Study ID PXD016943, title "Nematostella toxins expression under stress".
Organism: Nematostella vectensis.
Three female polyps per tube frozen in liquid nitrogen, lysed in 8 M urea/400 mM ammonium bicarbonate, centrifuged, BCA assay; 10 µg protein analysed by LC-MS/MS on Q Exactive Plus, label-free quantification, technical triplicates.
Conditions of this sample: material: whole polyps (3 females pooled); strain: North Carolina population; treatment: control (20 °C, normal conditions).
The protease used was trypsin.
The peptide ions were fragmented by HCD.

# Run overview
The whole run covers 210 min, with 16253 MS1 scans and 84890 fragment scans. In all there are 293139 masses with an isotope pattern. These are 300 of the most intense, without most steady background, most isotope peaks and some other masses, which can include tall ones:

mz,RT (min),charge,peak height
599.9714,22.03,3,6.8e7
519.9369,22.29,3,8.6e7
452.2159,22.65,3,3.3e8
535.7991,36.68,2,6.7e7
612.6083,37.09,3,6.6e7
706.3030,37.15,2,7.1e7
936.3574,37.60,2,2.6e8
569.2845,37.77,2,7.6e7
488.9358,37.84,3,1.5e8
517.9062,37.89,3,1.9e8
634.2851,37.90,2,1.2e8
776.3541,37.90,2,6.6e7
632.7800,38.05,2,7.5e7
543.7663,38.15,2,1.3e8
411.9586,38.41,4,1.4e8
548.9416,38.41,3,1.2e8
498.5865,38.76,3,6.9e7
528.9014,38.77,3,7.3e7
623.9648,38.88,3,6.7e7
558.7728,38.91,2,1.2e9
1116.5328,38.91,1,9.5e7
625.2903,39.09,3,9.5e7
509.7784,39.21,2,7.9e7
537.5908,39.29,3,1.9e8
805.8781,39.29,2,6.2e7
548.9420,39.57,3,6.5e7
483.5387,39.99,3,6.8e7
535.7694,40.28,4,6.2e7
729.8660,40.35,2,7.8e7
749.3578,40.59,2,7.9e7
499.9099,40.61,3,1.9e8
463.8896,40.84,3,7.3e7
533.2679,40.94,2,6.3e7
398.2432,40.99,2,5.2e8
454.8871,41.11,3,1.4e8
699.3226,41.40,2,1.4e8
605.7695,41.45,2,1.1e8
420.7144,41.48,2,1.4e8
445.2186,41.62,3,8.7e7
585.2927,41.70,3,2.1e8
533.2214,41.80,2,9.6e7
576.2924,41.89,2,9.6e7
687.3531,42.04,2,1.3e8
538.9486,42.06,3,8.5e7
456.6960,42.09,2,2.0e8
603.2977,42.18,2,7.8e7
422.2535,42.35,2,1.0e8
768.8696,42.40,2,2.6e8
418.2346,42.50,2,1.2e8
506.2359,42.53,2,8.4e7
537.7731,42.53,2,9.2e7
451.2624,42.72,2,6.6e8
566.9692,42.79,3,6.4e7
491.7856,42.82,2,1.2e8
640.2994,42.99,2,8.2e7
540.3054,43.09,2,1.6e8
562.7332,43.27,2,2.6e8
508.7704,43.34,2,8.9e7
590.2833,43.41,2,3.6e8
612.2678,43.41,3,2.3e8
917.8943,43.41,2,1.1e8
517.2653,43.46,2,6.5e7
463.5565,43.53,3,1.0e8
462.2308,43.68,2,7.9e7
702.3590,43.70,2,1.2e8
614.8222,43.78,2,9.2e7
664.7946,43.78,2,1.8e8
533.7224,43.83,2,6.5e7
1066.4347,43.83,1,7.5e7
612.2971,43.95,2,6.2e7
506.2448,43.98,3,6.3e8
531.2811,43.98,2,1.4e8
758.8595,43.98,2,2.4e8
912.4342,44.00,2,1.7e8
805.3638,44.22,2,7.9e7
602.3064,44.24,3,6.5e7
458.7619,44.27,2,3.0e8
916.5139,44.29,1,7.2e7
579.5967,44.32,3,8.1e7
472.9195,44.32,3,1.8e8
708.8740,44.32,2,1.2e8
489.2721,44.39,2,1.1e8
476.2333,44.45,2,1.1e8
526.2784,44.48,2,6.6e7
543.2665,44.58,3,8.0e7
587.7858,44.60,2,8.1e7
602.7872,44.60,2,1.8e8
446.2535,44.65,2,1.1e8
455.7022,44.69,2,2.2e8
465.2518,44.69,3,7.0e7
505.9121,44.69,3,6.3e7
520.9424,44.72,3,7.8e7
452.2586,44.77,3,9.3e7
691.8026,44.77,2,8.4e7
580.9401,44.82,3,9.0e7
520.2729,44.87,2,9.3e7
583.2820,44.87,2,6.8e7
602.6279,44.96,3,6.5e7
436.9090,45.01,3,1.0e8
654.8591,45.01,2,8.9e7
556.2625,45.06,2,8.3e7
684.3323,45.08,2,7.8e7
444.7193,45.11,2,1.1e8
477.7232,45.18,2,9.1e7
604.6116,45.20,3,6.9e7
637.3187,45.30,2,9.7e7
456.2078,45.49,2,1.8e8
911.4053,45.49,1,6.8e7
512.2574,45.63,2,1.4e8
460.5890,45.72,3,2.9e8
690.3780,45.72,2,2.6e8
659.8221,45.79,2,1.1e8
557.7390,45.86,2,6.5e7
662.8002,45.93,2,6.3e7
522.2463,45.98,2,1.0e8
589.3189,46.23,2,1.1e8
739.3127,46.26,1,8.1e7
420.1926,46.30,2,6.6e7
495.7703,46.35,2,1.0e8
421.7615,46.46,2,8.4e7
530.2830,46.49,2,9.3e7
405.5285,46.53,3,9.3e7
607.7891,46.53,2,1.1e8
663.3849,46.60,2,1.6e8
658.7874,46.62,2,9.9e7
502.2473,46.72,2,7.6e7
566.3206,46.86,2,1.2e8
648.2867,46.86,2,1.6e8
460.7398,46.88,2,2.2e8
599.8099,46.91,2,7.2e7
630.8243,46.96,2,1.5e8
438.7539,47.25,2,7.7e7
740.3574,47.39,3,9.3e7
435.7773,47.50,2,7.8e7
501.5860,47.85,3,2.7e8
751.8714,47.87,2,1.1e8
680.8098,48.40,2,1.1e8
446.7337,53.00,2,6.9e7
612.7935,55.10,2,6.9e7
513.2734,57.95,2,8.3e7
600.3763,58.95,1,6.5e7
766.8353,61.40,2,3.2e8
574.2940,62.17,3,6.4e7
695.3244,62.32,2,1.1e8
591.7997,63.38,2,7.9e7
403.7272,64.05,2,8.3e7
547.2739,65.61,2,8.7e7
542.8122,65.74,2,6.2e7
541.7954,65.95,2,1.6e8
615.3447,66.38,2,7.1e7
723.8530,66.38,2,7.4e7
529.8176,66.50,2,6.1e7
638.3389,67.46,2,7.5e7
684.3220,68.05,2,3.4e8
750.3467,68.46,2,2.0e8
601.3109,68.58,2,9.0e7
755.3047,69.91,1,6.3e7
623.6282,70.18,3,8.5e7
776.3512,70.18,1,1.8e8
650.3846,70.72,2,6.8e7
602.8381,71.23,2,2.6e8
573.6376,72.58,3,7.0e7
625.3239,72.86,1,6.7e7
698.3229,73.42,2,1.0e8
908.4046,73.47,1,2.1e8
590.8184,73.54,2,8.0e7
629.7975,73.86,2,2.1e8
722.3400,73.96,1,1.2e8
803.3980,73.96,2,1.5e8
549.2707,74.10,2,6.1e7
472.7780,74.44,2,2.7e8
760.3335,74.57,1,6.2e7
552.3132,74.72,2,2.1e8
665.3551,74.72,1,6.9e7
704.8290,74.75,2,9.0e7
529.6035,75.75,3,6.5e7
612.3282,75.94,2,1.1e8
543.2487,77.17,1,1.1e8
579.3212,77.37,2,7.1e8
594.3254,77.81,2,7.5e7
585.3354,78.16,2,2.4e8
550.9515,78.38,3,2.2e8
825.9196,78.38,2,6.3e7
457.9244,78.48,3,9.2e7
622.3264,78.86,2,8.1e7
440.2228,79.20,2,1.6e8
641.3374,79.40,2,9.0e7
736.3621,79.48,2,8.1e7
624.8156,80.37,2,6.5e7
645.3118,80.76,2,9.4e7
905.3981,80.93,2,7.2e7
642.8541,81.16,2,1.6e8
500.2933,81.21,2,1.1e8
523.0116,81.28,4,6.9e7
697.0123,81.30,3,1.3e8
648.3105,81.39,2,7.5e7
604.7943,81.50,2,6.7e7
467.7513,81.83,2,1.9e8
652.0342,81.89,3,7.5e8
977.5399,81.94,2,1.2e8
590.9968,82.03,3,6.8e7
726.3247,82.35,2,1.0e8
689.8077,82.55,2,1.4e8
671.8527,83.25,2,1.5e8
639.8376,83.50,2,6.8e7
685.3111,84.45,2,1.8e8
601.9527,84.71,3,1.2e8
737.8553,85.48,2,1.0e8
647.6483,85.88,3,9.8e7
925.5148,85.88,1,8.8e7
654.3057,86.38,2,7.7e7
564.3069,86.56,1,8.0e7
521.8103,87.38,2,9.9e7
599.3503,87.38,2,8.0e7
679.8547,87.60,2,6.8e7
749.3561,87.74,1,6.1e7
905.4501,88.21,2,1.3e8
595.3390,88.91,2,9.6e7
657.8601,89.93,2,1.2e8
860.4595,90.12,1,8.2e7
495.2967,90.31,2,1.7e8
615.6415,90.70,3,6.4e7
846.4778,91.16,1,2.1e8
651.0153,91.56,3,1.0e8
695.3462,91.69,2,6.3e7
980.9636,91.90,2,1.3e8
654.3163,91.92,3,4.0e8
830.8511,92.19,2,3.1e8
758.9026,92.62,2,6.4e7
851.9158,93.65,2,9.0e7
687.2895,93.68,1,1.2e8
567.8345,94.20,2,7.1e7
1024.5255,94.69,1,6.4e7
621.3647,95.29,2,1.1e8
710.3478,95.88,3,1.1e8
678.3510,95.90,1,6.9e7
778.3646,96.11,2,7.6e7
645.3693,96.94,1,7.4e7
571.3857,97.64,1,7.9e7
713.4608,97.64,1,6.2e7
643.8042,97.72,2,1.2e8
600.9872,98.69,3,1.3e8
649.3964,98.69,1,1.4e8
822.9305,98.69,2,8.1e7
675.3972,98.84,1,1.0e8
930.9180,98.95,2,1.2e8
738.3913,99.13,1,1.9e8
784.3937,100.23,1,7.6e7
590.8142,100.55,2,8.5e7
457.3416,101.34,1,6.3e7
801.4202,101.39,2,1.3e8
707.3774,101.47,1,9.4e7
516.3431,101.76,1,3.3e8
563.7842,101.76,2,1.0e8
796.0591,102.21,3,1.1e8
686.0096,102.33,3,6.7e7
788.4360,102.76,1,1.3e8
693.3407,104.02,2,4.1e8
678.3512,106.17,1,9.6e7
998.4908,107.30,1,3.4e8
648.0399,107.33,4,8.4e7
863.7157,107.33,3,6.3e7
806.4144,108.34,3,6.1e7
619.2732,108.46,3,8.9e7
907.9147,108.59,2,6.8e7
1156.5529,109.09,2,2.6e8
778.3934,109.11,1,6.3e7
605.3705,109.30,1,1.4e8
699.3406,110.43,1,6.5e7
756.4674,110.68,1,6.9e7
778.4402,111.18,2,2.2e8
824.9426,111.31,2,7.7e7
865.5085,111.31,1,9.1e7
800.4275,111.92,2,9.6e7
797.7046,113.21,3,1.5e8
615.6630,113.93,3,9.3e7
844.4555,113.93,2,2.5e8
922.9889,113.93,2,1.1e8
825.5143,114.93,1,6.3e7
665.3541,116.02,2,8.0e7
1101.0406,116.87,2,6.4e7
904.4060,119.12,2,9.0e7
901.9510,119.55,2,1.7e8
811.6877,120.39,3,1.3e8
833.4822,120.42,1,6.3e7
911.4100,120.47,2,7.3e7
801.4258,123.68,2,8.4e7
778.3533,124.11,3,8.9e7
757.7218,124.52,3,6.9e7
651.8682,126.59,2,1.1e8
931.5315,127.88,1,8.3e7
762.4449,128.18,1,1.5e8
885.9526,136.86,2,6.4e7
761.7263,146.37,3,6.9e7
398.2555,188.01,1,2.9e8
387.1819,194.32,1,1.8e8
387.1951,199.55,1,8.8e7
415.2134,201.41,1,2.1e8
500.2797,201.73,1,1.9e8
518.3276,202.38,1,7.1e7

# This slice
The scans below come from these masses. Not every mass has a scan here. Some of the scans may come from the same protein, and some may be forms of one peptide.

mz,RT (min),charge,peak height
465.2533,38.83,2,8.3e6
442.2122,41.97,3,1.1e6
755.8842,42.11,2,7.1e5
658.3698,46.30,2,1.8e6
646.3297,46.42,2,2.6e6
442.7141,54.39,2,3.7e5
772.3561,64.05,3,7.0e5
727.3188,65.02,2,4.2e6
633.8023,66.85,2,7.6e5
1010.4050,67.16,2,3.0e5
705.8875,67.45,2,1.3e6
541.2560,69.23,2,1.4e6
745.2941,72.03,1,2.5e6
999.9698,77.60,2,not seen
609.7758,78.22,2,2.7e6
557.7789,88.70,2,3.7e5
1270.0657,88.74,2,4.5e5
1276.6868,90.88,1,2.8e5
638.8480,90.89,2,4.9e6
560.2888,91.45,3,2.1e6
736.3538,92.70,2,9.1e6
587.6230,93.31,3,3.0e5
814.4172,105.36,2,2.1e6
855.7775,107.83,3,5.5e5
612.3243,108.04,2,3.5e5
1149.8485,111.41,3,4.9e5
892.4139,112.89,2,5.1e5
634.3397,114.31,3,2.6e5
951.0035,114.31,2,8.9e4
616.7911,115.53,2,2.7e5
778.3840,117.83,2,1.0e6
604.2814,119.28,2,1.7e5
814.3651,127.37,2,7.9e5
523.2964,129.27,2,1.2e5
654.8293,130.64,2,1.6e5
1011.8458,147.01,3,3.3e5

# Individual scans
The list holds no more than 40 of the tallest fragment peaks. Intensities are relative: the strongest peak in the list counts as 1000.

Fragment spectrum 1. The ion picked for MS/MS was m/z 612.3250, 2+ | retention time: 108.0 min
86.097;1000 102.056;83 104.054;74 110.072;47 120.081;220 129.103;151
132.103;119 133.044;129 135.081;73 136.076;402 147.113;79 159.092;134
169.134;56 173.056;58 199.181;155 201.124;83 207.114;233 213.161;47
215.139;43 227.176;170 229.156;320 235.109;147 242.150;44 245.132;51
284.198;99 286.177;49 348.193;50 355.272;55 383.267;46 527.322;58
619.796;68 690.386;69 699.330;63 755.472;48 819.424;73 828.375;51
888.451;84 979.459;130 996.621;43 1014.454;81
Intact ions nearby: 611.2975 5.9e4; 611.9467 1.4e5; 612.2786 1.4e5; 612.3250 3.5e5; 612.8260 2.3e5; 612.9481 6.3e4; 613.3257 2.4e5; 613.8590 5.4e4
Putative peptide: KLDGLYEC[Carbamidomethyl]IL (fairly confident, 90%)
Protein: Succinate dehydrogenase [ubiquinone] iron-sulfur subunit, mitochondrial (NEMVEDRAFT_v1g181975, A7RU24)
Marked peaks:
imm. L/I: 86.097
imm. E: 102.056
y1+: 132.103
imm. C(cam): 133.044
imm. Y: 136.076
y2-H2O+: 227.176
b5+: 527.322
b6+: 690.386
b7+: 819.424
b8+: 979.459

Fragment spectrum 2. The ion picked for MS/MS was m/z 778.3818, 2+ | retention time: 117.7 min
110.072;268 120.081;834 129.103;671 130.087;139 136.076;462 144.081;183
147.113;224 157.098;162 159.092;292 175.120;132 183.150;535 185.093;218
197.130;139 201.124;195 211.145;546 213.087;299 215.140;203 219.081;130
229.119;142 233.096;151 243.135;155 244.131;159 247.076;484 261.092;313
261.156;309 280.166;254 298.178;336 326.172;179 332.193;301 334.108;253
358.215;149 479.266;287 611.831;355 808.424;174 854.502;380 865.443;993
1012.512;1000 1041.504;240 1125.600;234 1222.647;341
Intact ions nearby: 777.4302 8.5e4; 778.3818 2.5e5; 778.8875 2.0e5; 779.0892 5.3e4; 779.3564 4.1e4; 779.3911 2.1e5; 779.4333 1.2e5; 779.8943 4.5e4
Putative peptide: MELYEDLLLEC[Carbamidomethyl]K (tentative, 55%)
Protein: Signal recognition particle subunit SRP68 (NEMVEDRAFT_v1g131967, A7SU98), if the peptide is right
Marked peaks:
y1-H2O+: 129.103
y1-NH3+: 130.087
imm. Y: 136.076
y1+: 147.113
a2+: 233.096
b2+: 261.092

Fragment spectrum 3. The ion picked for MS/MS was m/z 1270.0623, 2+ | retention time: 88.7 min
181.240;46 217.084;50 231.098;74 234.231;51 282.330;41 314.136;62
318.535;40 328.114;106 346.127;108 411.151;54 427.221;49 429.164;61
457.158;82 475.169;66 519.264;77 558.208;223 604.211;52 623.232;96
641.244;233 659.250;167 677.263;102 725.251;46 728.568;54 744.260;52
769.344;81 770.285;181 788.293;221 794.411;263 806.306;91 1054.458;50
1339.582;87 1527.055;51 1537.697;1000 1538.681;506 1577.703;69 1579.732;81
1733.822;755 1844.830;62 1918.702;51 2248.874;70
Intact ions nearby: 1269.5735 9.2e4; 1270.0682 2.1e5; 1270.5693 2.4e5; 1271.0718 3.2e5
Putative peptide: ETDETTEPVPTGEVEEEYEVEK (fairly confident, 90%)
Protein: Chromo domain-containing protein (NEMVEDRAFT_v1g158808, A7RHT1)
Marked peaks:
internal-TD: 217.084
b2+: 231.098
b3-H2O+: 328.114
b3+: 346.127
internal-TEPV: 427.221
b4-H2O+: 457.158
b4+: 475.169
b5-H2O+: 558.208
b6-H2O+: 659.250
b6+: 677.263
y13++: 769.344
b7-H2O+: 788.293
b7+: 806.306
y8+: 1054.458
y11+: 1339.582
y13+: 1537.697
y15+: 1733.822
y16-H2O+: 1844.830

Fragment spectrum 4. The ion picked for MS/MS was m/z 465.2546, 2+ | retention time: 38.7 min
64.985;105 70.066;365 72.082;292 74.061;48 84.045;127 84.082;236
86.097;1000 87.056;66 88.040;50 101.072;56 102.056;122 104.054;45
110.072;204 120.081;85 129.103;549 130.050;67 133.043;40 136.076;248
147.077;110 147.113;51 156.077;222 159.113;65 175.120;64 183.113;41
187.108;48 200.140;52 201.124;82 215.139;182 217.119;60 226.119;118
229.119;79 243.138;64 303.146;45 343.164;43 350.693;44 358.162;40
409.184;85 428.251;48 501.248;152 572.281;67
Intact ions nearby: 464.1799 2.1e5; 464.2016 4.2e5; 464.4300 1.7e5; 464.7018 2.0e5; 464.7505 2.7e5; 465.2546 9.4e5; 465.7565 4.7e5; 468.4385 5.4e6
Putative peptide: not identified

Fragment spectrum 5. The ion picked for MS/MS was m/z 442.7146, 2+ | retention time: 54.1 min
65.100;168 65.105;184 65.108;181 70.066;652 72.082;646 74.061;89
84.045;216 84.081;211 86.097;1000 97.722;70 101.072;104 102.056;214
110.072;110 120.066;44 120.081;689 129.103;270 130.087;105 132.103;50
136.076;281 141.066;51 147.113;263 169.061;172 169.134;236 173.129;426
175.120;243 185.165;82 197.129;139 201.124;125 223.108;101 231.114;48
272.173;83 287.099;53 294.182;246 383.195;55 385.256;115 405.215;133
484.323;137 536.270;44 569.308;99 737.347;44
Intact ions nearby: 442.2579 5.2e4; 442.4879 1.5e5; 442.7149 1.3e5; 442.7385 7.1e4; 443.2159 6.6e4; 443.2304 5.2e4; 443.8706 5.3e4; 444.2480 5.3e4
Putative peptide: EGEFQFK (fairly confident, 95%)
Protein: Thioredoxin domain-containing protein (NEMVEDRAFT_v1g242783, A7S4E7)
Marked peaks:
imm. E-H2O: 84.045
imm. K-NH3: 84.081
imm. Q: 101.072
a1+: 102.056
imm. F: 120.081
y1-H2O+: 129.103
y1-NH3+: 130.087
y1+: 147.113
b2-H2O+: 169.061
y2+: 294.182
y3-NH3+: 405.215
y4+: 569.308
y6-H2O+: 737.347

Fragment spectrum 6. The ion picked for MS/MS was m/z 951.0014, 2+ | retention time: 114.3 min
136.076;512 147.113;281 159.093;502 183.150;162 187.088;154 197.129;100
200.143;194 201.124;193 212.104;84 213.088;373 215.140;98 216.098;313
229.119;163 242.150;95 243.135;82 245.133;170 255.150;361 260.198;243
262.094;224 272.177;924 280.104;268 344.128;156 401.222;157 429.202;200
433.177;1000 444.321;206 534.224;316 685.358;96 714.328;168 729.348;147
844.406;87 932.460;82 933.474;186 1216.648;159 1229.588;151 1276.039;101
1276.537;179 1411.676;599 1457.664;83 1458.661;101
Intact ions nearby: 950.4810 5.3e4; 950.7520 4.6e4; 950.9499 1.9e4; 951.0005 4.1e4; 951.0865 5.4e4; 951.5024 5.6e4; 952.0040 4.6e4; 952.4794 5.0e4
Putative peptide: KVDLNDC[Carbamidomethyl]GPMVLDALIK (leaning, 75%)
Protein: Succinate dehydrogenase [ubiquinone] iron-sulfur subunit, mitochondrial (NEMVEDRAFT_v1g181975, A7RU24), if the peptide is right
Marked peaks:
y1+: 147.113
y2+: 260.198
y4+: 444.321
b6+: 685.358
b13++: 729.348
y11+: 1216.648
b11+: 1229.588
b13+: 1457.664
b13+ 13C: 1458.661

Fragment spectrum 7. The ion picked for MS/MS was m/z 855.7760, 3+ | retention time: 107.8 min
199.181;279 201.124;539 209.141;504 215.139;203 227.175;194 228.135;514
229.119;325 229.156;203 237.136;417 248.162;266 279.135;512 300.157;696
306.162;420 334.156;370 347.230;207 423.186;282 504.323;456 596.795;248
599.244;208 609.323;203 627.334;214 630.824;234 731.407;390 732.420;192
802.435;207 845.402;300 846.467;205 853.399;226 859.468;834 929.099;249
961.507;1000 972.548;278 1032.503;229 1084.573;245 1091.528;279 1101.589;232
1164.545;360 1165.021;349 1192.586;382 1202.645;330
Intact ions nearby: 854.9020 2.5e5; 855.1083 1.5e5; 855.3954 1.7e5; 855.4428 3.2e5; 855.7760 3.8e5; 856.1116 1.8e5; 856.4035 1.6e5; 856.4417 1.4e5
Putative peptide: IGELSNDDFEKITELGAGNGGVVTK as its M+2 isotope (fairly confident, 90%)
Protein: mitogen-activated protein kinase kinase (NEMVEDRAFT_v1g91949, A7RSF4)
Marked peaks:
y4-NH3++: 215.139
y2+: 248.162
b3+: 300.157
y3+: 347.230
y8+: 731.407
y9+: 802.435
y10+: 859.468
y11+: 972.548
y20++: 1032.503
y12-NH3+: 1084.573
y12+: 1101.589
y13+: 1202.645

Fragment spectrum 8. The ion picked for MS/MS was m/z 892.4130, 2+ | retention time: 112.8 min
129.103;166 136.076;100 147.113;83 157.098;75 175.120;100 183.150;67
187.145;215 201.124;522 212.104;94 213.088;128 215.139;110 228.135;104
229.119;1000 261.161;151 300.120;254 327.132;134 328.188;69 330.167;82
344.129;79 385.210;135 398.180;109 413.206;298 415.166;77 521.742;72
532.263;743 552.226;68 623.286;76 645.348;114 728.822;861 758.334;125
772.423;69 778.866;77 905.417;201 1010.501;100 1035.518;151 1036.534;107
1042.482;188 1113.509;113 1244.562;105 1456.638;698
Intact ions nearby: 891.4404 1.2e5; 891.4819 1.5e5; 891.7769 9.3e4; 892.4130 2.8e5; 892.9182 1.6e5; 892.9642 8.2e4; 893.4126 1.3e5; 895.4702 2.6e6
Putative peptide: DLVPDMAHFYEQYR (confident, 99%)
Protein: Succinate dehydrogenase [ubiquinone] iron-sulfur subunit, mitochondrial (NEMVEDRAFT_v1g181975, A7RU24)
Marked peaks:
imm. Y: 136.076
y1+: 175.120
a2+: 201.124
internal-PD: 213.088
b2+: 229.119
b3+: 328.188
internal-PDM: 344.129
internal-PDMA: 415.166
y7++: 521.742
internal-PDMAH: 552.226
y11++: 728.822
y6+: 905.417
y7+: 1042.482
y8+: 1113.509
y9+: 1244.562
y11+: 1456.638

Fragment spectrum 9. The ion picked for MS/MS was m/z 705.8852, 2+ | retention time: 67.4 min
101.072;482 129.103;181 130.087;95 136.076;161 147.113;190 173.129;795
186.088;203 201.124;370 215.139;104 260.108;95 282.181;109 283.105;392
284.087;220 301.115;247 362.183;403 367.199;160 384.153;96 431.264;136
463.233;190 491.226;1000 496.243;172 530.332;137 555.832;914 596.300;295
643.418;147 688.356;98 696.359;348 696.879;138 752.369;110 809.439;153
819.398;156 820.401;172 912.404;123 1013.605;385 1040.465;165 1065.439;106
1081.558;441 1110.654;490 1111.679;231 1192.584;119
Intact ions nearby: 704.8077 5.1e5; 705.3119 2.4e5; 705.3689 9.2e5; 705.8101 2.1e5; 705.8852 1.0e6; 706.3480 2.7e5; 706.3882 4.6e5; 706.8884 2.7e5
Putative peptide: QGDPP[Oxidation]GTVIVGNIK (leaning, 70%)
Protein: Laminin G domain-containing protein (NEMVEDRAFT_v1g205490, A7S1U8), if the peptide is right
Marked peaks:
a1+: 101.072
y1-H2O+: 129.103
y1-NH3+: 130.087
y1+: 147.113
b2+: 186.088
b3-H2O+: 283.105
b3-NH3+: 284.087
b3+: 301.115
y4+: 431.264
y5+: 530.332
y11++: 555.832
y6+: 643.418
prec-H2O++: 696.879
y10+: 1013.605
y11+: 1110.654

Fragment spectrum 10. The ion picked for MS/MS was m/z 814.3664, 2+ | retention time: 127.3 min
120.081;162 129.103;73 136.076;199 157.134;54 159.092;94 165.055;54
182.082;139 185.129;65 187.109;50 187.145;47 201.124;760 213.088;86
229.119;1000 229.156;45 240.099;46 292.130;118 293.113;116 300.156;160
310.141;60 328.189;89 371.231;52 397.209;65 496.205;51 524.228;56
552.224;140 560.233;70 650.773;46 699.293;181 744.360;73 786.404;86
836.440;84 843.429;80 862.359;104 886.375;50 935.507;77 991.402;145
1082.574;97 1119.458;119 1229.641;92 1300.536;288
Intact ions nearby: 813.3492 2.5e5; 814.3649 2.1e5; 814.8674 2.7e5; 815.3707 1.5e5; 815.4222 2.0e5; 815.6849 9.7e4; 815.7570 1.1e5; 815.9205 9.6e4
Relative to scan 8, the neutral mass is about 156.09 Da lighter. Recurring here: that scan's b2+ and b3+. Shifted by that mass, divided by the ion's charge: scan 8's y7+ to 886.375 (y6+ here), y11+ to 1300.536 (y10+ here), y11++ to 650.773 (y10++ here).
Putative peptide: DLVPDMAHFYEQY (fairly confident, 85%)
Protein: Succinate dehydrogenase [ubiquinone] iron-sulfur subunit, mitochondrial (NEMVEDRAFT_v1g181975, A7RU24)
Marked peaks:
imm. F: 120.081
imm. Y: 136.076
y1+: 182.082
a2+: 201.124
internal-PD: 213.088
b2+: 229.119
y2-H2O+: 292.130
y2-NH3+: 293.113
y2+: 310.141
b3+: 328.189
internal-PDMAH: 552.224
y10++: 650.773
internal-PDMAHF: 699.293
y6+: 886.375
y10+: 1300.536

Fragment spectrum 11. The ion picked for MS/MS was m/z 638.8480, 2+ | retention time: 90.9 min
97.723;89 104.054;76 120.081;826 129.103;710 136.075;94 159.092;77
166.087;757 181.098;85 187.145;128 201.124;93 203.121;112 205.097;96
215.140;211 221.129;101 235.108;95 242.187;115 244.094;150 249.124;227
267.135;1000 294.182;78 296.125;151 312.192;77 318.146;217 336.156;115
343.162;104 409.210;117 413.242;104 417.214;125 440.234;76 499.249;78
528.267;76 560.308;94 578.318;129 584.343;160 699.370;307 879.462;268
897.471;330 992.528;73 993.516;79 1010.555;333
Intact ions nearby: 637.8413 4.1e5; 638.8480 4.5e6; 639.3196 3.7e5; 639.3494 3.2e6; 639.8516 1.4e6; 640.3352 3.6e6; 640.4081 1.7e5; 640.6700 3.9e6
Putative peptide: IKNEVDPTLTF (confident, 99%)
Protein: Succinate dehydrogenase [ubiquinone] iron-sulfur subunit, mitochondrial (NEMVEDRAFT_v1g181975, A7RU24)
Marked peaks:
imm. F: 120.081
y1+: 166.087
internal-TL-CO: 187.145
internal-TL: 215.140
b2+: 242.187
internal-NE: 244.094
y2-H2O+: 249.124
y2+: 267.135
internal-PTL-H2O: 294.182
internal-PTL: 312.192
internal-NEV: 343.162
internal-PTLT: 413.242
b8-H2O++: 440.234
y5-H2O+: 560.308
y5+: 578.318
b5+: 584.343
b6+: 699.370
b8-H2O+: 879.462
b8+: 897.471
b9+: 1010.555

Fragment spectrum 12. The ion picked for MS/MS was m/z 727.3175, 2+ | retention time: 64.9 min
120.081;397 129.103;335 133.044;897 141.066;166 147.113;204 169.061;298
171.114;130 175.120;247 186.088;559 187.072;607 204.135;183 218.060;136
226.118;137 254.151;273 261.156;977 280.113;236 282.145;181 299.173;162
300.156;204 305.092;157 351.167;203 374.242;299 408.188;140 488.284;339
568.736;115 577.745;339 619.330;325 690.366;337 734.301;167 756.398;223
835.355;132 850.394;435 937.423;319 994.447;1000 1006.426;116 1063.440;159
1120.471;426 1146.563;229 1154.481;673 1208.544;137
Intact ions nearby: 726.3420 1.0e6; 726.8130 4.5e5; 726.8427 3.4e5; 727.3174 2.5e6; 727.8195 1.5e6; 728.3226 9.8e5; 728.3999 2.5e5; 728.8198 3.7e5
Putative peptide: EGIC[Carbamidomethyl]GSC[Carbamidomethyl]AMNIGGK (confident, 99%)
Protein: Succinate dehydrogenase [ubiquinone] iron-sulfur subunit, mitochondrial (NEMVEDRAFT_v1g181975, A7RU24)
Marked peaks:
y1-H2O+: 129.103
imm. C(cam): 133.044
y1+: 147.113
b2-H2O+: 169.061
internal-GI: 171.114
b2+: 187.072
y2+: 204.135
internal-C[Carbamidomethyl]G: 218.060
y3+: 261.156
b3-H2O+: 282.145
b3+: 300.156
internal-C[Carbamidomethyl]GS: 305.092
y4+: 374.242
y5+: 488.284
y11-H2O++: 568.736
y11++: 577.745
y6+: 619.330
y7+: 690.366
y8+: 850.394
y9+: 937.423
y10+: 994.447
y11+: 1154.481

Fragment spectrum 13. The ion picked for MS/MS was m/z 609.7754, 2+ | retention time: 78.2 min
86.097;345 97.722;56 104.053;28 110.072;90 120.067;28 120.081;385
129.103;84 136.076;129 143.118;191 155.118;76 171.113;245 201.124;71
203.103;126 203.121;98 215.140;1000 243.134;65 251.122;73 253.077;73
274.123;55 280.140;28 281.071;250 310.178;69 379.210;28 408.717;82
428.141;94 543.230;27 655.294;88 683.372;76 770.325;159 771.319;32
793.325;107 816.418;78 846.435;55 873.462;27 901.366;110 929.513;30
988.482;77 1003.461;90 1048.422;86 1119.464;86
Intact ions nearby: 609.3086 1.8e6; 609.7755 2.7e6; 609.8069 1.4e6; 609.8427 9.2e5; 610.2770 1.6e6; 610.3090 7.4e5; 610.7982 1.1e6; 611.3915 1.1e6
Putative peptide: VAFMDTDEYK (confident, 99%)
Protein: Succinate dehydrogenase [ubiquinone] iron-sulfur subunit, mitochondrial (NEMVEDRAFT_v1g181975, A7RU24)
Marked peaks:
imm. M: 104.053
imm. F: 120.081
y1-H2O+: 129.103
imm. Y: 136.076
a2+: 143.118
b2+: 171.113
y2+: 310.178
y5+: 655.294
y6+: 770.325
y7+: 901.366
y8+: 1048.422
y9+: 1119.464

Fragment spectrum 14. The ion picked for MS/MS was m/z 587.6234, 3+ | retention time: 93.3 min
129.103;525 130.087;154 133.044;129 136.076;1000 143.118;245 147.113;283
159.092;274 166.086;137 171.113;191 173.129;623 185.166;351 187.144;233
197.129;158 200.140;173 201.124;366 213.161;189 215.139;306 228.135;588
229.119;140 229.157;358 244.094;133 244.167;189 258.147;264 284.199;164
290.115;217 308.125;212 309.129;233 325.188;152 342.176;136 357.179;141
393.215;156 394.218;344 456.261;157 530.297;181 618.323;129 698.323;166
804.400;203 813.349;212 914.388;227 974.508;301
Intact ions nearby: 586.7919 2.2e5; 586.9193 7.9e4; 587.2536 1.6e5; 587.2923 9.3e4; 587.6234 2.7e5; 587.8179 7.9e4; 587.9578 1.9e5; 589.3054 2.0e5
Putative peptide: unidentified

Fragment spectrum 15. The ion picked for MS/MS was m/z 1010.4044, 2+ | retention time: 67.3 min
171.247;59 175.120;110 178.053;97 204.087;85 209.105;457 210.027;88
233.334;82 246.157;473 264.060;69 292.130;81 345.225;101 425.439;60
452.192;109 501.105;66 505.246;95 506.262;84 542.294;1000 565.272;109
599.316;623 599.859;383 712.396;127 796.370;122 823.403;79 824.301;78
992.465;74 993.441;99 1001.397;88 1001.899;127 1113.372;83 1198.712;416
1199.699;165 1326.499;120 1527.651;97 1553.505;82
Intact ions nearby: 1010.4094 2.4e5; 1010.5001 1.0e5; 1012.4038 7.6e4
Putative peptide: HAQDLENLC[Carbamidomethyl]DGDMC[Carbamidomethyl]DAR (fairly confident, 90%)
Protein: Signal recognition particle subunit SRP68 (NEMVEDRAFT_v1g131967, A7SU98)
Marked peaks:
y1+: 175.120
b2+: 209.105
y2+: 246.157
b4+: 452.192
b5+: 565.272
y7+: 824.301
prec-H2O++: 1001.397
prec-NH3++: 1001.899
y11+: 1326.499

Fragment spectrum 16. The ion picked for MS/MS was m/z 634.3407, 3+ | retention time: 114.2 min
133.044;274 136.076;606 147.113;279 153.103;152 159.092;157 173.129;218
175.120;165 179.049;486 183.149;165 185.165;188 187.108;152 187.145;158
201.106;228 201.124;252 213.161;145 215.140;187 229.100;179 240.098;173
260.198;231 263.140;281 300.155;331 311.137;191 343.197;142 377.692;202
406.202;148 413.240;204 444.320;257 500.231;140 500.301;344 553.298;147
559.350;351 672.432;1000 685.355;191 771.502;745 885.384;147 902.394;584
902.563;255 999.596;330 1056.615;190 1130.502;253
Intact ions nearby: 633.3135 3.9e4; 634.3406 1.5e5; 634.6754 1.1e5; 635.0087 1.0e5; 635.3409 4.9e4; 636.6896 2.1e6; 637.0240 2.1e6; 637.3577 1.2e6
Putative peptide: KVDLNDC[Carbamidomethyl]GPMVLDALIK (confident, 99%)
Protein: Succinate dehydrogenase [ubiquinone] iron-sulfur subunit, mitochondrial (NEMVEDRAFT_v1g181975, A7RU24)
Marked peaks:
imm. C(cam): 133.044
y1+: 147.113
internal-VL-CO: 185.165
y3++: 187.145
internal-PM-CO: 201.106
internal-VL: 213.161
internal-PM: 229.100
y2+: 260.198
internal-LDA: 300.155
b3+: 343.197
internal-LDAL: 413.240
y4+: 444.320
b9++: 500.231
y9++: 500.301
b5-NH3+: 553.298
y5+: 559.350
y6+: 672.432
b6+: 685.355
y7+: 771.502
b8-NH3+: 885.384
y9+: 999.596
y10+: 1056.615
b10+: 1130.502

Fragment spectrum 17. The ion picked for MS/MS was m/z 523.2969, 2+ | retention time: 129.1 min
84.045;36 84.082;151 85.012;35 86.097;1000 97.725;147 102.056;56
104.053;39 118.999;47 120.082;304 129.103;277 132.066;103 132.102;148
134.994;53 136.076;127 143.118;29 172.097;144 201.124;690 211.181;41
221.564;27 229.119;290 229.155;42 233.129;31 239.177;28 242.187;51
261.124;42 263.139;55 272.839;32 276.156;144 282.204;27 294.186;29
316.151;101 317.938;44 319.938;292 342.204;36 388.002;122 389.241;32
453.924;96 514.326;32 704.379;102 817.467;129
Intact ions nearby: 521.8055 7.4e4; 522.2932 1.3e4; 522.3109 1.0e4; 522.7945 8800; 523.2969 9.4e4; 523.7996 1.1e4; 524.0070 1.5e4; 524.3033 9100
Putative peptide: DLLDSILKE (tentative, 40%)
Protein: Cyanocobalamin reductase (cyanide-eliminating) (NEMVEDRAFT_v1g110826, A7SAA7), if the peptide is right
Marked peaks:
imm. E-H2O: 84.045
imm. K-NH3: 84.082
imm. L/I: 86.097
imm. E: 102.056
a2+: 201.124
b2+: 229.119
internal-LK: 242.187
y2+: 276.156
internal-LDS: 316.151
b3+: 342.204
y3+: 389.241
y6+: 704.379
y7+: 817.467

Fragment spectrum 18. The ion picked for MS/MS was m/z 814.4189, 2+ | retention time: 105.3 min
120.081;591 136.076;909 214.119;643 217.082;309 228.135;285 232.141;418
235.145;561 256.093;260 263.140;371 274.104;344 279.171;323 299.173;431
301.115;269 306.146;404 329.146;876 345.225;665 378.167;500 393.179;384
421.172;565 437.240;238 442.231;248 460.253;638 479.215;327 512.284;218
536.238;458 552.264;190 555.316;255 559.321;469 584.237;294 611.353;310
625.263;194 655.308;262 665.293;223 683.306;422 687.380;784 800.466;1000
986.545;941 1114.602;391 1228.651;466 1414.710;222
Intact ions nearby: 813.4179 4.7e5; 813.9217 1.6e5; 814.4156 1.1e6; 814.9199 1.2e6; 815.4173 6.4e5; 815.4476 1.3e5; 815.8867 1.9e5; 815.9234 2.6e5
Putative peptide: VNDANQWLQVDLGR (confident, 99%)
Protein: F5/8 type C domain-containing protein (NEMVEDRAFT_v1g124247, A7SMY0)
Marked peaks:
b2+: 214.119
internal-QV: 228.135
y2+: 232.141
internal-NDA: 301.115
b3+: 329.146
y3+: 345.225
y4+: 460.253
y5+: 559.321
b6-NH3+: 625.263
y6+: 687.380
y7+: 800.466
y8+: 986.545
y9+: 1114.602
y10+: 1228.651
y12+: 1414.710

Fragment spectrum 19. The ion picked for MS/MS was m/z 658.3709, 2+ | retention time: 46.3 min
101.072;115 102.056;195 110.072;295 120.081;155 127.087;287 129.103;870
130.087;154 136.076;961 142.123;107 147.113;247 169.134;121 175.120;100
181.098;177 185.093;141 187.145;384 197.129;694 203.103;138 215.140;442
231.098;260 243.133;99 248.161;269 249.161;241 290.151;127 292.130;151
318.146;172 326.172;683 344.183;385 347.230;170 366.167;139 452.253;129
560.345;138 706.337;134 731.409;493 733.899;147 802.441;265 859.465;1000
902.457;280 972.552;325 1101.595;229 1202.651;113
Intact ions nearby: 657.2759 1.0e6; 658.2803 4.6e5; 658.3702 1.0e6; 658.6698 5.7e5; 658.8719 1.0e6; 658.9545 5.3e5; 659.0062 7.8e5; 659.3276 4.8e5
Putative peptide: ITELGAGNGGVVTK (confident, 99%)
Protein: mitogen-activated protein kinase kinase (NEMVEDRAFT_v1g91949, A7RSF4)
Marked peaks:
imm. E: 102.056
y1-H2O+: 129.103
y1-NH3+: 130.087
y1+: 147.113
a2+: 187.145
b2-H2O+: 197.129
internal-TE-CO: 203.103
b2+: 215.140
internal-TE: 231.098
internal-EL: 243.133
y2+: 248.161
b3-H2O+: 326.172
b3+: 344.183
y3+: 347.230
y6+: 560.345
y8+: 731.409
y9+: 802.441
y10+: 859.465
y11+: 972.552
y12+: 1101.595
y13+: 1202.651

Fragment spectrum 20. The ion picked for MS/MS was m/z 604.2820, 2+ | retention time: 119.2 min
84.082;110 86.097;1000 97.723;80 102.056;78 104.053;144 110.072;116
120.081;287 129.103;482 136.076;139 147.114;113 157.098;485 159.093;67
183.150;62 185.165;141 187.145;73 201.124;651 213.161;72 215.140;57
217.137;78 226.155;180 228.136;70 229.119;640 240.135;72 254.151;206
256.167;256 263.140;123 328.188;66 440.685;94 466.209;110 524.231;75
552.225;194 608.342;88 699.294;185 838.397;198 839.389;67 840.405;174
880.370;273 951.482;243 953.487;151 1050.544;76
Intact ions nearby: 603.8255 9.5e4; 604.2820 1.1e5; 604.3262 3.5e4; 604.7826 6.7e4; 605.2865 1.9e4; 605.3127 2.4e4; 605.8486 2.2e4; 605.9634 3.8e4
Putative peptide: DLVPDMAHFY (doubtful, 25%)
Protein: Succinate dehydrogenase [ubiquinone] iron-sulfur subunit, mitochondrial (NEMVEDRAFT_v1g181975, A7RU24), if the peptide is right
Marked peaks:
imm. L/I: 86.097
imm. M: 104.053
imm. H: 110.072
imm. F: 120.081
imm. Y: 136.076
internal-LV-CO: 185.165
a2+: 201.124
internal-LV: 213.161
b2+: 229.119
b3+: 328.188
y7++: 440.685
y3+: 466.209
internal-PDMAH: 552.225
internal-PDMAHF: 699.294
y7+: 880.370

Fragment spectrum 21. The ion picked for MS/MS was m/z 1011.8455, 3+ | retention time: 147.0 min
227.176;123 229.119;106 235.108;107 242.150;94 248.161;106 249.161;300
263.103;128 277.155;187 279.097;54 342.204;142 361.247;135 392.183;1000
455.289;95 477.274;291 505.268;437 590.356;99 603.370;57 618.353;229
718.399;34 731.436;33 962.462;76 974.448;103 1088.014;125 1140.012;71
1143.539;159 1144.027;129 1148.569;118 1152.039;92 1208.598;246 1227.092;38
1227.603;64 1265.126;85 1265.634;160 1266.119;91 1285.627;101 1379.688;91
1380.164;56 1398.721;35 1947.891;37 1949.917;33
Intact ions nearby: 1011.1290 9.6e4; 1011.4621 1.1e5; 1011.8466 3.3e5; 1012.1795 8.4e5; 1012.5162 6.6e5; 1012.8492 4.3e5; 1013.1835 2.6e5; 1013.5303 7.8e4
Putative peptide: IYDIILQNLSDMSELHSVEDDLELTK (confident, 99%)
Protein: Signal recognition particle subunit SRP68 (NEMVEDRAFT_v1g131967, A7SU98)
Marked peaks:
internal-II: 227.176
internal-DI: 229.119
internal-LQ: 242.150
y2+: 248.161
a2+: 249.161
b2+: 277.155
internal-YD: 279.097
internal-DII: 342.204
y3+: 361.247
b3+: 392.183
internal-DIIL: 455.289
a4+: 477.274
b4+: 505.268
a5+: 590.356
y5+: 603.370
b5+: 618.353
y6+: 718.399
b6+: 731.436
y8+: 962.462
y17++: 974.448
y19++: 1088.014
y20-NH3++: 1143.539
y10+: 1148.569
y20++: 1152.039
y22++: 1265.126
y22++ 13C: 1265.634
y11+: 1285.627
y12+: 1398.721
y17+: 1947.891

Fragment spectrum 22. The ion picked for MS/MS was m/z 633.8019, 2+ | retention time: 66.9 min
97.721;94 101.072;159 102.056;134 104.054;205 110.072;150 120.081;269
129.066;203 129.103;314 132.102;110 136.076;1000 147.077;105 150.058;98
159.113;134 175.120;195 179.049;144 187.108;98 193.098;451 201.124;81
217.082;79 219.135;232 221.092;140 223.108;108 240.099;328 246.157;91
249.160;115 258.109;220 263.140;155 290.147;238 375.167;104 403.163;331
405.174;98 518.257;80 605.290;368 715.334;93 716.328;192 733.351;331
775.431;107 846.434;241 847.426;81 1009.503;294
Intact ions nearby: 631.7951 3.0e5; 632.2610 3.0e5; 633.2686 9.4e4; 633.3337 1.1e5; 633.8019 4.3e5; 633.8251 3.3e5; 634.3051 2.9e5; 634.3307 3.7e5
Putative peptide: EQYLQSIDDR (fairly confident, 90%)
Protein: Succinate dehydrogenase [ubiquinone] iron-sulfur subunit, mitochondrial (NEMVEDRAFT_v1g181975, A7RU24)
Marked peaks:
imm. Q: 101.072
a1+: 102.056
imm. Y: 136.076
y1+: 175.120
internal-SI: 201.124
b2-H2O+: 240.099
b2+: 258.109
y2+: 290.147
b3-H2O+: 403.163
y3+: 405.174
y4+: 518.257
y5+: 605.290
y6-H2O+: 715.334
y6-NH3+: 716.328
y6+: 733.351
y7+: 846.434
y8+: 1009.503

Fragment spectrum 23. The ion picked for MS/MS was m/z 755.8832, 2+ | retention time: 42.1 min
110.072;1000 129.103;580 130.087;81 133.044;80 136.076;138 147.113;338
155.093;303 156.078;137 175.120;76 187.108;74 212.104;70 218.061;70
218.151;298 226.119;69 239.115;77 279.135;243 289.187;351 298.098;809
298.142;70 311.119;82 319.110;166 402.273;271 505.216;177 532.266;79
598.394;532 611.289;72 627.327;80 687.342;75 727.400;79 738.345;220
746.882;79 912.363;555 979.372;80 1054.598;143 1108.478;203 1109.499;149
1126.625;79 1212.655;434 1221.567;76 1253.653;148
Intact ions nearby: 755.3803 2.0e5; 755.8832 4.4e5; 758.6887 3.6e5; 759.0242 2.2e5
Putative peptide: HC[Carbamidomethyl]SAGGVQDPVLAAK as its M+1 isotope (confident, 99%)
Protein: Signal recognition particle subunit SRP68 (NEMVEDRAFT_v1g131967, A7SU98)
Marked peaks:
imm. H: 110.072
y1-H2O+: 129.103
y1-NH3+: 130.087
imm. C(cam): 133.044
y1+: 147.113
y2+: 218.151
y3+: 289.187
b2+: 298.098
internal-C[Carbamidomethyl]SA: 319.110
y4+: 402.273
b10++: 505.216
y6+: 598.394
b12++: 611.289
b9+: 912.363
y11+: 1054.598
b11+: 1108.478
y13+: 1212.655
b12+: 1221.567

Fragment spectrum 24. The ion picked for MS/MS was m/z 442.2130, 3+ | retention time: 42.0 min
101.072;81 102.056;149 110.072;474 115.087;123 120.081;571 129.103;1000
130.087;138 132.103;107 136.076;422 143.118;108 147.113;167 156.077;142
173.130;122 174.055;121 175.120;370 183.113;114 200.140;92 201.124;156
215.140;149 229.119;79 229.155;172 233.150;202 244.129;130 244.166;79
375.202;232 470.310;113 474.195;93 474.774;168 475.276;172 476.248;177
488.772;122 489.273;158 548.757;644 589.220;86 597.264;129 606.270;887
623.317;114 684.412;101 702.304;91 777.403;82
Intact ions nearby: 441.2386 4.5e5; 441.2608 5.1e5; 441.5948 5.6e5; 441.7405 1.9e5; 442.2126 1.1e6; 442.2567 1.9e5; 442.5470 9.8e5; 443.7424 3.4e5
Putative peptide: IDSRDDFTAER (confident, 99%)
Protein: Succinate dehydrogenase [ubiquinone] iron-sulfur subunit, mitochondrial (NEMVEDRAFT_v1g181975, A7RU24)
Marked peaks:
imm. E: 102.056
imm. F: 120.081
y1+: 175.120
a2+: 201.124
b2+: 229.119
y3+: 375.202
internal-DSRD: 474.195
y4+: 476.248
y9++: 548.757
y10-H2O++: 597.264
y10++: 606.270
y5+: 623.317
b6+: 702.304

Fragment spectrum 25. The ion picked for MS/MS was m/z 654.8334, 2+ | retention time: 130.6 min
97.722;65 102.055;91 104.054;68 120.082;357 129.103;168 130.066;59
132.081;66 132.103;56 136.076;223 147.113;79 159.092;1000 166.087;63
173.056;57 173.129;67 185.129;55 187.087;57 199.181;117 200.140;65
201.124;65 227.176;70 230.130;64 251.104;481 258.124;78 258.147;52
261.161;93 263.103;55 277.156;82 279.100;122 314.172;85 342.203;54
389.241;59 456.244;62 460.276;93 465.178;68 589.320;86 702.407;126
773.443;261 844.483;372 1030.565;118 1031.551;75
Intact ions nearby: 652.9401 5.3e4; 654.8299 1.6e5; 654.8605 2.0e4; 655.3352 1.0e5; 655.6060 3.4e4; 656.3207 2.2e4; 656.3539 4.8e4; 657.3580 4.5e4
Putative peptide: DYWAALEALEK (confident, 99%)
Protein: RUN domain-containing protein (NEMVEDRAFT_v1g202240, A7RU80)
Marked peaks:
imm. E: 102.055
y1-H2O+: 129.103
imm. Y: 136.076
y1+: 147.113
imm. W: 159.092
internal-AL: 185.129
internal-WA-CO: 230.130
a2+: 251.104
internal-WA: 258.124
y2-H2O+: 258.147
b2+: 279.100
internal-ALE: 314.172
y3+: 389.241
y4+: 460.276
b3+: 465.178
y5+: 589.320
y6+: 702.407
y7+: 773.443
y8+: 844.483
y9+: 1030.565

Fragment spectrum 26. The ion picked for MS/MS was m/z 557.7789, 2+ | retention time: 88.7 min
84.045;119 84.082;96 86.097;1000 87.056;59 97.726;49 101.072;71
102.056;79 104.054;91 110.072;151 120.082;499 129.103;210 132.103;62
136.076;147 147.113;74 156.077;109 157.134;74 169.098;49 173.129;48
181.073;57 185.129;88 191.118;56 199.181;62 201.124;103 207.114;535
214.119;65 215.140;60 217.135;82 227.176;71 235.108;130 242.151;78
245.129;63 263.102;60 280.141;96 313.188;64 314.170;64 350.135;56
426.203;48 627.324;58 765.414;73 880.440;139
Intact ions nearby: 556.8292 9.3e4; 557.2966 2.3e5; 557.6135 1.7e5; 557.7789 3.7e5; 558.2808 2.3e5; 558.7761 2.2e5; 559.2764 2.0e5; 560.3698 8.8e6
Putative peptide: SFDFELQTK (fairly confident, 90%)
Protein: FACT complex subunit SSRP1 (NEMVEDRAFT_v1g110962, A7SAG6)
Marked peaks:
imm. E-H2O: 84.045
imm. K-NH3: 84.082
imm. L/I: 86.097
imm. Q: 101.072
imm. E: 102.056
imm. F: 120.082
y1-H2O+: 129.103
y1+: 147.113
a2+: 207.114
b2+: 235.108
internal-LQ: 242.151
internal-FD: 263.102
b3+: 350.135
y6+: 765.414
y7+: 880.440

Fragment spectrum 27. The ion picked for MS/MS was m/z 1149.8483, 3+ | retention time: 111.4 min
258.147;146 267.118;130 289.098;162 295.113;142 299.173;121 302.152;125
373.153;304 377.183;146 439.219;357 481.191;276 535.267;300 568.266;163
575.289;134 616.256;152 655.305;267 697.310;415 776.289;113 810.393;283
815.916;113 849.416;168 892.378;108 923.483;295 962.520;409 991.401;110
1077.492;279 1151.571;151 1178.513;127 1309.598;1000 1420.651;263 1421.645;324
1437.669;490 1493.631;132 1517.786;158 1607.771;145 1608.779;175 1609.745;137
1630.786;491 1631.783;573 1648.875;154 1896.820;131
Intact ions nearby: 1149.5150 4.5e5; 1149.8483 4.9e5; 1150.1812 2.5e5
Putative peptide: WKGYPDSENTWESEEGLQC[Carbamidomethyl]PELIEEYEK as its M+2 isotope (fairly confident, 90%)
Protein: Chromo domain-containing protein (NEMVEDRAFT_v1g158808, A7RHT1)
Marked peaks:
y2-H2O+: 258.147
internal-QC[Carbamidomethyl]: 289.098
internal-GLQ: 299.173
y3+: 439.219
b4+: 535.267
y4+: 568.266
y9++: 575.289
y10++: 655.305
y5+: 697.310
y6+: 810.393
y7+: 923.483
b10+: 1178.513
y10+: 1309.598
y11-NH3+: 1420.651
y11-NH3+ 13C: 1421.645
y11+: 1437.669
b12+: 1493.631
y13+: 1607.771
y13+ 13C: 1608.779

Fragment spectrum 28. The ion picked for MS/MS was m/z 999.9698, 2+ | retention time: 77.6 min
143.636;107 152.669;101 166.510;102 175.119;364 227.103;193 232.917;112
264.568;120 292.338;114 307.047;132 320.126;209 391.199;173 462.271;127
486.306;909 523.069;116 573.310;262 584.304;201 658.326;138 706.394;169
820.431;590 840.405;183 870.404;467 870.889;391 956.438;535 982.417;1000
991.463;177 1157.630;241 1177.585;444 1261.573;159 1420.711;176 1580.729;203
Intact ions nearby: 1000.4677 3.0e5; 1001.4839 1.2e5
Putative peptide: FGDVC[Carbamidomethyl]DKEEVNGYPTLR (confident, 99%)
Protein: Thioredoxin domain-containing protein (NEMVEDRAFT_v1g242783, A7S4E7)
Marked peaks:
y1+: 175.119
b3+: 320.126
y4+: 486.306
y6+: 706.394
y7+: 820.431
y14++: 840.405
prec-NH3++: 991.463
y10+: 1177.585
y12+: 1420.711
y13+: 1580.729

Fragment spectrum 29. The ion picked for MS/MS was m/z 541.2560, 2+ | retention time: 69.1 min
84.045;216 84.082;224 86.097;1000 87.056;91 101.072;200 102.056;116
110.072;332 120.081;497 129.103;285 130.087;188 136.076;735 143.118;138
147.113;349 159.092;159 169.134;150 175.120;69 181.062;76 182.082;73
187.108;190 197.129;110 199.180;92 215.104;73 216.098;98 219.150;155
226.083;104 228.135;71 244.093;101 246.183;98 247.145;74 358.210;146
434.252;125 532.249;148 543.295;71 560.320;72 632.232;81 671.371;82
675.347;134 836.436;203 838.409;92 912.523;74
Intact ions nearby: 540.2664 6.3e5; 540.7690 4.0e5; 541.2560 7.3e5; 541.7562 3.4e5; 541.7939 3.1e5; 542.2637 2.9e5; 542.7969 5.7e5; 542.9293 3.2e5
Putative peptide: QDYDQWVK (confident, 99%)
Protein: F5/8 type C domain-containing protein (NEMVEDRAFT_v1g124247, A7SMY0)
Marked peaks:
imm. Q-NH3: 84.045
imm. K-NH3: 84.082
a1+: 101.072
y1-H2O+: 129.103
y1-NH3+: 130.087
imm. Y: 136.076
y1+: 147.113
imm. W: 159.092
a2+: 216.098
b2-H2O+: 226.083
b2+: 244.093
y2+: 246.183
prec-H2O++: 532.249
y4-NH3+: 543.295
y4+: 560.320
b5-H2O+: 632.232
y5+: 675.347
y6+: 838.409

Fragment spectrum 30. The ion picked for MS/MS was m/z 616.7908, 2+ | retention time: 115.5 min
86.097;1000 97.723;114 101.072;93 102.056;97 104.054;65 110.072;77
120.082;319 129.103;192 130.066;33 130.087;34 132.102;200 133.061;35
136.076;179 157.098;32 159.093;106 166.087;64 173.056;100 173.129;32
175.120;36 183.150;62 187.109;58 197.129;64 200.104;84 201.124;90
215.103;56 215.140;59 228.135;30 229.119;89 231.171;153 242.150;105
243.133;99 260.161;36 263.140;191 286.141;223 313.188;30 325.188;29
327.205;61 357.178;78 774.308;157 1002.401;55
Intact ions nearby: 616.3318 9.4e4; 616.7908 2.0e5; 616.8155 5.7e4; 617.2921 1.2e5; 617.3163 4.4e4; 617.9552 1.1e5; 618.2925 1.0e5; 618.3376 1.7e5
Putative peptide: VDLNDC[Carbamidomethyl]GPMVL (leaning, 70%)
Protein: Succinate dehydrogenase [ubiquinone] iron-sulfur subunit, mitochondrial (NEMVEDRAFT_v1g181975, A7RU24), if the peptide is right
Marked peaks:
imm. L/I: 86.097
imm. M: 104.054
y1+: 132.102
a2+: 187.109
b2+: 215.103
y2+: 231.171
b7+: 774.308
b9+: 1002.401

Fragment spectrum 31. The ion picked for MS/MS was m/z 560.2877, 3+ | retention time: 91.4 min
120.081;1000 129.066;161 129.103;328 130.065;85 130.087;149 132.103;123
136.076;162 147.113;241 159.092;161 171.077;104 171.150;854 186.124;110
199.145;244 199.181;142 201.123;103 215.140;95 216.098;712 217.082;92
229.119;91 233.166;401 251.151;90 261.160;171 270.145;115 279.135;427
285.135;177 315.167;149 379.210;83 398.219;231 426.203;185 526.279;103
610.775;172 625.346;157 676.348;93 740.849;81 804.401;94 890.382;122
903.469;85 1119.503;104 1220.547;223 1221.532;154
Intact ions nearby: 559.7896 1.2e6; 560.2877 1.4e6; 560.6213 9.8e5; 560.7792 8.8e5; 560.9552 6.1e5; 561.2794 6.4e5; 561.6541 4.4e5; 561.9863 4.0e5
Putative peptide: VVFLTDESHDEFIK (fairly confident, 90%)
Protein: Thioredoxin domain-containing protein (NEMVEDRAFT_v1g242783, A7S4E7)
Marked peaks:
imm. F: 120.081
y1-H2O+: 129.103
y1-NH3+: 130.087
y1+: 147.113
a2+: 171.150
b2+: 199.145
y10++: 610.775
y12++: 740.849
b7+: 804.401
y9+: 1119.503
y10+: 1220.547

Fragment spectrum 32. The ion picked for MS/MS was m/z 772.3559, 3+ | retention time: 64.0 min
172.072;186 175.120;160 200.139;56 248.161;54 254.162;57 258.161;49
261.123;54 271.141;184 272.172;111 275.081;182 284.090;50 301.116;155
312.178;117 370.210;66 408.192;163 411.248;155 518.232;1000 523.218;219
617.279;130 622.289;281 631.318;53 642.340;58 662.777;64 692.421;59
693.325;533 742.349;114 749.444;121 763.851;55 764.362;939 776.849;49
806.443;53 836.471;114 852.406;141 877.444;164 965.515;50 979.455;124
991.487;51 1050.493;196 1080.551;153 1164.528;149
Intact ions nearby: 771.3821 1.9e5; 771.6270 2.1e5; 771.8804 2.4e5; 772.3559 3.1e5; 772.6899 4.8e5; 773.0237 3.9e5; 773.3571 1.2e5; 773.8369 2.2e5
Putative peptide: AAQVLHDEDANC[Carbamidomethyl]NLAAVDC[Carbamidomethyl]TK (confident, 99%)
Protein: Thioredoxin domain-containing protein (NEMVEDRAFT_v1g242783, A7S4E7)
Marked peaks:
y2+: 248.161
b3+: 271.141
internal-NC[Carbamidomethyl]: 275.081
internal-DAN: 301.116
b4+: 370.210
y3+: 408.192
y4+: 523.218
y5+: 622.289
b12++: 662.777
y6+: 693.325
y7+: 764.362
y8+: 877.444
b9+: 979.455
y9+: 991.487
b10+: 1050.493
b11+: 1164.528

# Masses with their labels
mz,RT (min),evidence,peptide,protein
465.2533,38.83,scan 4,unassigned,-
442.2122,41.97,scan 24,IDSRDDFTAER,"Succinate dehydrogenase [ubiquinone] iron-sulfur subunit, mitochondrial (A7RU24)"
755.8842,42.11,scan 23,HC[Carbamidomethyl]SAGGVQDPVLAAK as its M+1 isotope,Signal recognition particle subunit SRP68 (A7SU98)
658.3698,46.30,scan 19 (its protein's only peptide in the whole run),ITELGAGNGGVVTK,mitogen-activated protein kinase kinase (A7RSF4) (rests on one peptide)
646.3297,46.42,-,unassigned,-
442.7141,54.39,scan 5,EGEFQFK,Thioredoxin domain-containing protein (A7S4E7)
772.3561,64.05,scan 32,AAQVLHDEDANC[Carbamidomethyl]NLAAVDC[Carbamidomethyl]TK,Thioredoxin domain-containing protein (A7S4E7)
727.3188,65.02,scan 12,EGIC[Carbamidomethyl]GSC[Carbamidomethyl]AMNIGGK,"Succinate dehydrogenase [ubiquinone] iron-sulfur subunit, mitochondrial (A7RU24)"
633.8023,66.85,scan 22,EQYLQSIDDR,"Succinate dehydrogenase [ubiquinone] iron-sulfur subunit, mitochondrial (A7RU24)"
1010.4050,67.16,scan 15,HAQDLENLC[Carbamidomethyl]DGDMC[Carbamidomethyl]DAR,Signal recognition particle subunit SRP68 (A7SU98)
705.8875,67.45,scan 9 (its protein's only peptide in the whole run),QGDPP[Oxidation]GTVIVGNIK (uncertain),"Laminin G domain-containing protein (A7S1U8), if the peptide is right (rests on one peptide)"
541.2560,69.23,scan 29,QDYDQWVK,F5/8 type C domain-containing protein (A7SMY0)
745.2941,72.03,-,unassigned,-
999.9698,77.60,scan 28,FGDVC[Carbamidomethyl]DKEEVNGYPTLR,Thioredoxin domain-containing protein (A7S4E7)
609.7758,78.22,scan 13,VAFMDTDEYK,"Succinate dehydrogenase [ubiquinone] iron-sulfur subunit, mitochondrial (A7RU24)"
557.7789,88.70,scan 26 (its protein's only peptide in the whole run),SFDFELQTK,FACT complex subunit SSRP1 (A7SAG6) (rests on one peptide)
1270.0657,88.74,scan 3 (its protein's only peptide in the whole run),ETDETTEPVPTGEVEEEYEVEK,Chromo domain-containing protein (A7RHT1) (rests on one peptide)
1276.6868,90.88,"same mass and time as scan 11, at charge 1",IKNEVDPTLTF,"Succinate dehydrogenase [ubiquinone] iron-sulfur subunit, mitochondrial (A7RU24)"
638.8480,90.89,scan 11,IKNEVDPTLTF,"Succinate dehydrogenase [ubiquinone] iron-sulfur subunit, mitochondrial (A7RU24)"
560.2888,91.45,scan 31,VVFLTDESHDEFIK,Thioredoxin domain-containing protein (A7S4E7)
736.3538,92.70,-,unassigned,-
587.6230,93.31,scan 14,unassigned,-
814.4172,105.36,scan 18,VNDANQWLQVDLGR,F5/8 type C domain-containing protein (A7SMY0)
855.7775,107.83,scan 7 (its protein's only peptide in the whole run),IGELSNDDFEKITELGAGNGGVVTK as its M+2 isotope,mitogen-activated protein kinase kinase (A7RSF4) (rests on one peptide)
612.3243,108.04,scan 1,KLDGLYEC[Carbamidomethyl]IL,"Succinate dehydrogenase [ubiquinone] iron-sulfur subunit, mitochondrial (A7RU24)"
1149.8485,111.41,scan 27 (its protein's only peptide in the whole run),WKGYPDSENTWESEEGLQC[Carbamidomethyl]PELIEEYEK as its M+2 isotope,Chromo domain-containing protein (A7RHT1) (rests on one peptide)
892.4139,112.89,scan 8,DLVPDMAHFYEQYR,"Succinate dehydrogenase [ubiquinone] iron-sulfur subunit, mitochondrial (A7RU24)"
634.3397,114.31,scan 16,KVDLNDC[Carbamidomethyl]GPMVLDALIK,"Succinate dehydrogenase [ubiquinone] iron-sulfur subunit, mitochondrial (A7RU24)"
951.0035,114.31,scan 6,KVDLNDC[Carbamidomethyl]GPMVLDALIK (uncertain),"Succinate dehydrogenase [ubiquinone] iron-sulfur subunit, mitochondrial (A7RU24), if the peptide is right"
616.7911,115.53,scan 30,VDLNDC[Carbamidomethyl]GPMVL (uncertain),"Succinate dehydrogenase [ubiquinone] iron-sulfur subunit, mitochondrial (A7RU24), if the peptide is right"
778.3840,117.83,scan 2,MELYEDLLLEC[Carbamidomethyl]K (uncertain),"Signal recognition particle subunit SRP68 (A7SU98), if the peptide is right"
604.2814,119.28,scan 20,DLVPDMAHFY (only a guess),"Succinate dehydrogenase [ubiquinone] iron-sulfur subunit, mitochondrial (A7RU24), if the peptide is right"
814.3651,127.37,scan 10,DLVPDMAHFYEQY,"Succinate dehydrogenase [ubiquinone] iron-sulfur subunit, mitochondrial (A7RU24)"
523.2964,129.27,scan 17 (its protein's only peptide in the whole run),DLLDSILKE (only a guess),"Cyanocobalamin reductase (cyanide-eliminating) (A7SAA7), if the peptide is right (rests on one peptide)"
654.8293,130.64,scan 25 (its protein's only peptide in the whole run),DYWAALEALEK,RUN domain-containing protein (A7RU80) (rests on one peptide)
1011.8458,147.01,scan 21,IYDIILQNLSDMSELHSVEDDLELTK,Signal recognition particle subunit SRP68 (A7SU98)

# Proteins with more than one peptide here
- Scans 1, 8, 10, 11, 12, 13, 16, 22 and 24: 9 peptides of Succinate dehydrogenase [ubiquinone] iron-sulfur subunit, mitochondrial (NEMVEDRAFT_v1g181975, A7RU24). These scans cover residues 64-91, 97-110, 139-152, 169-178, 180-189 and 221-241 of its 284 residues. Scans 6, 20 and 30 may belong here too.
- Scans 3 and 27: 2 peptides of Chromo domain-containing protein (NEMVEDRAFT_v1g158808, A7RHT1). These scans cover residues 11-32 and 49-76 of its 206 residues.
- Scans 5, 28, 31 and 32: 4 peptides of Thioredoxin domain-containing protein (NEMVEDRAFT_v1g242783, A7S4E7). These scans cover residues 79-85, 121-134, 161-181 and 301-317 of its 363 residues.
- Scans 7 and 19: 2 peptides of mitogen-activated protein kinase kinase (NEMVEDRAFT_v1g91949, A7RSF4). These scans cover residues 31-55 of its 357 residues.
- Scans 15, 21 and 23: 3 peptides of Signal recognition particle subunit SRP68 (NEMVEDRAFT_v1g131967, A7SU98). These scans cover residues 104-120, 205-219 and 376-401 of its 575 residues. Scan 2 may belong here too.
- Scans 18 and 29: 2 peptides of F5/8 type C domain-containing protein (NEMVEDRAFT_v1g124247, A7SMY0). These scans cover residues 47-60 and 73-80 of its 160 residues.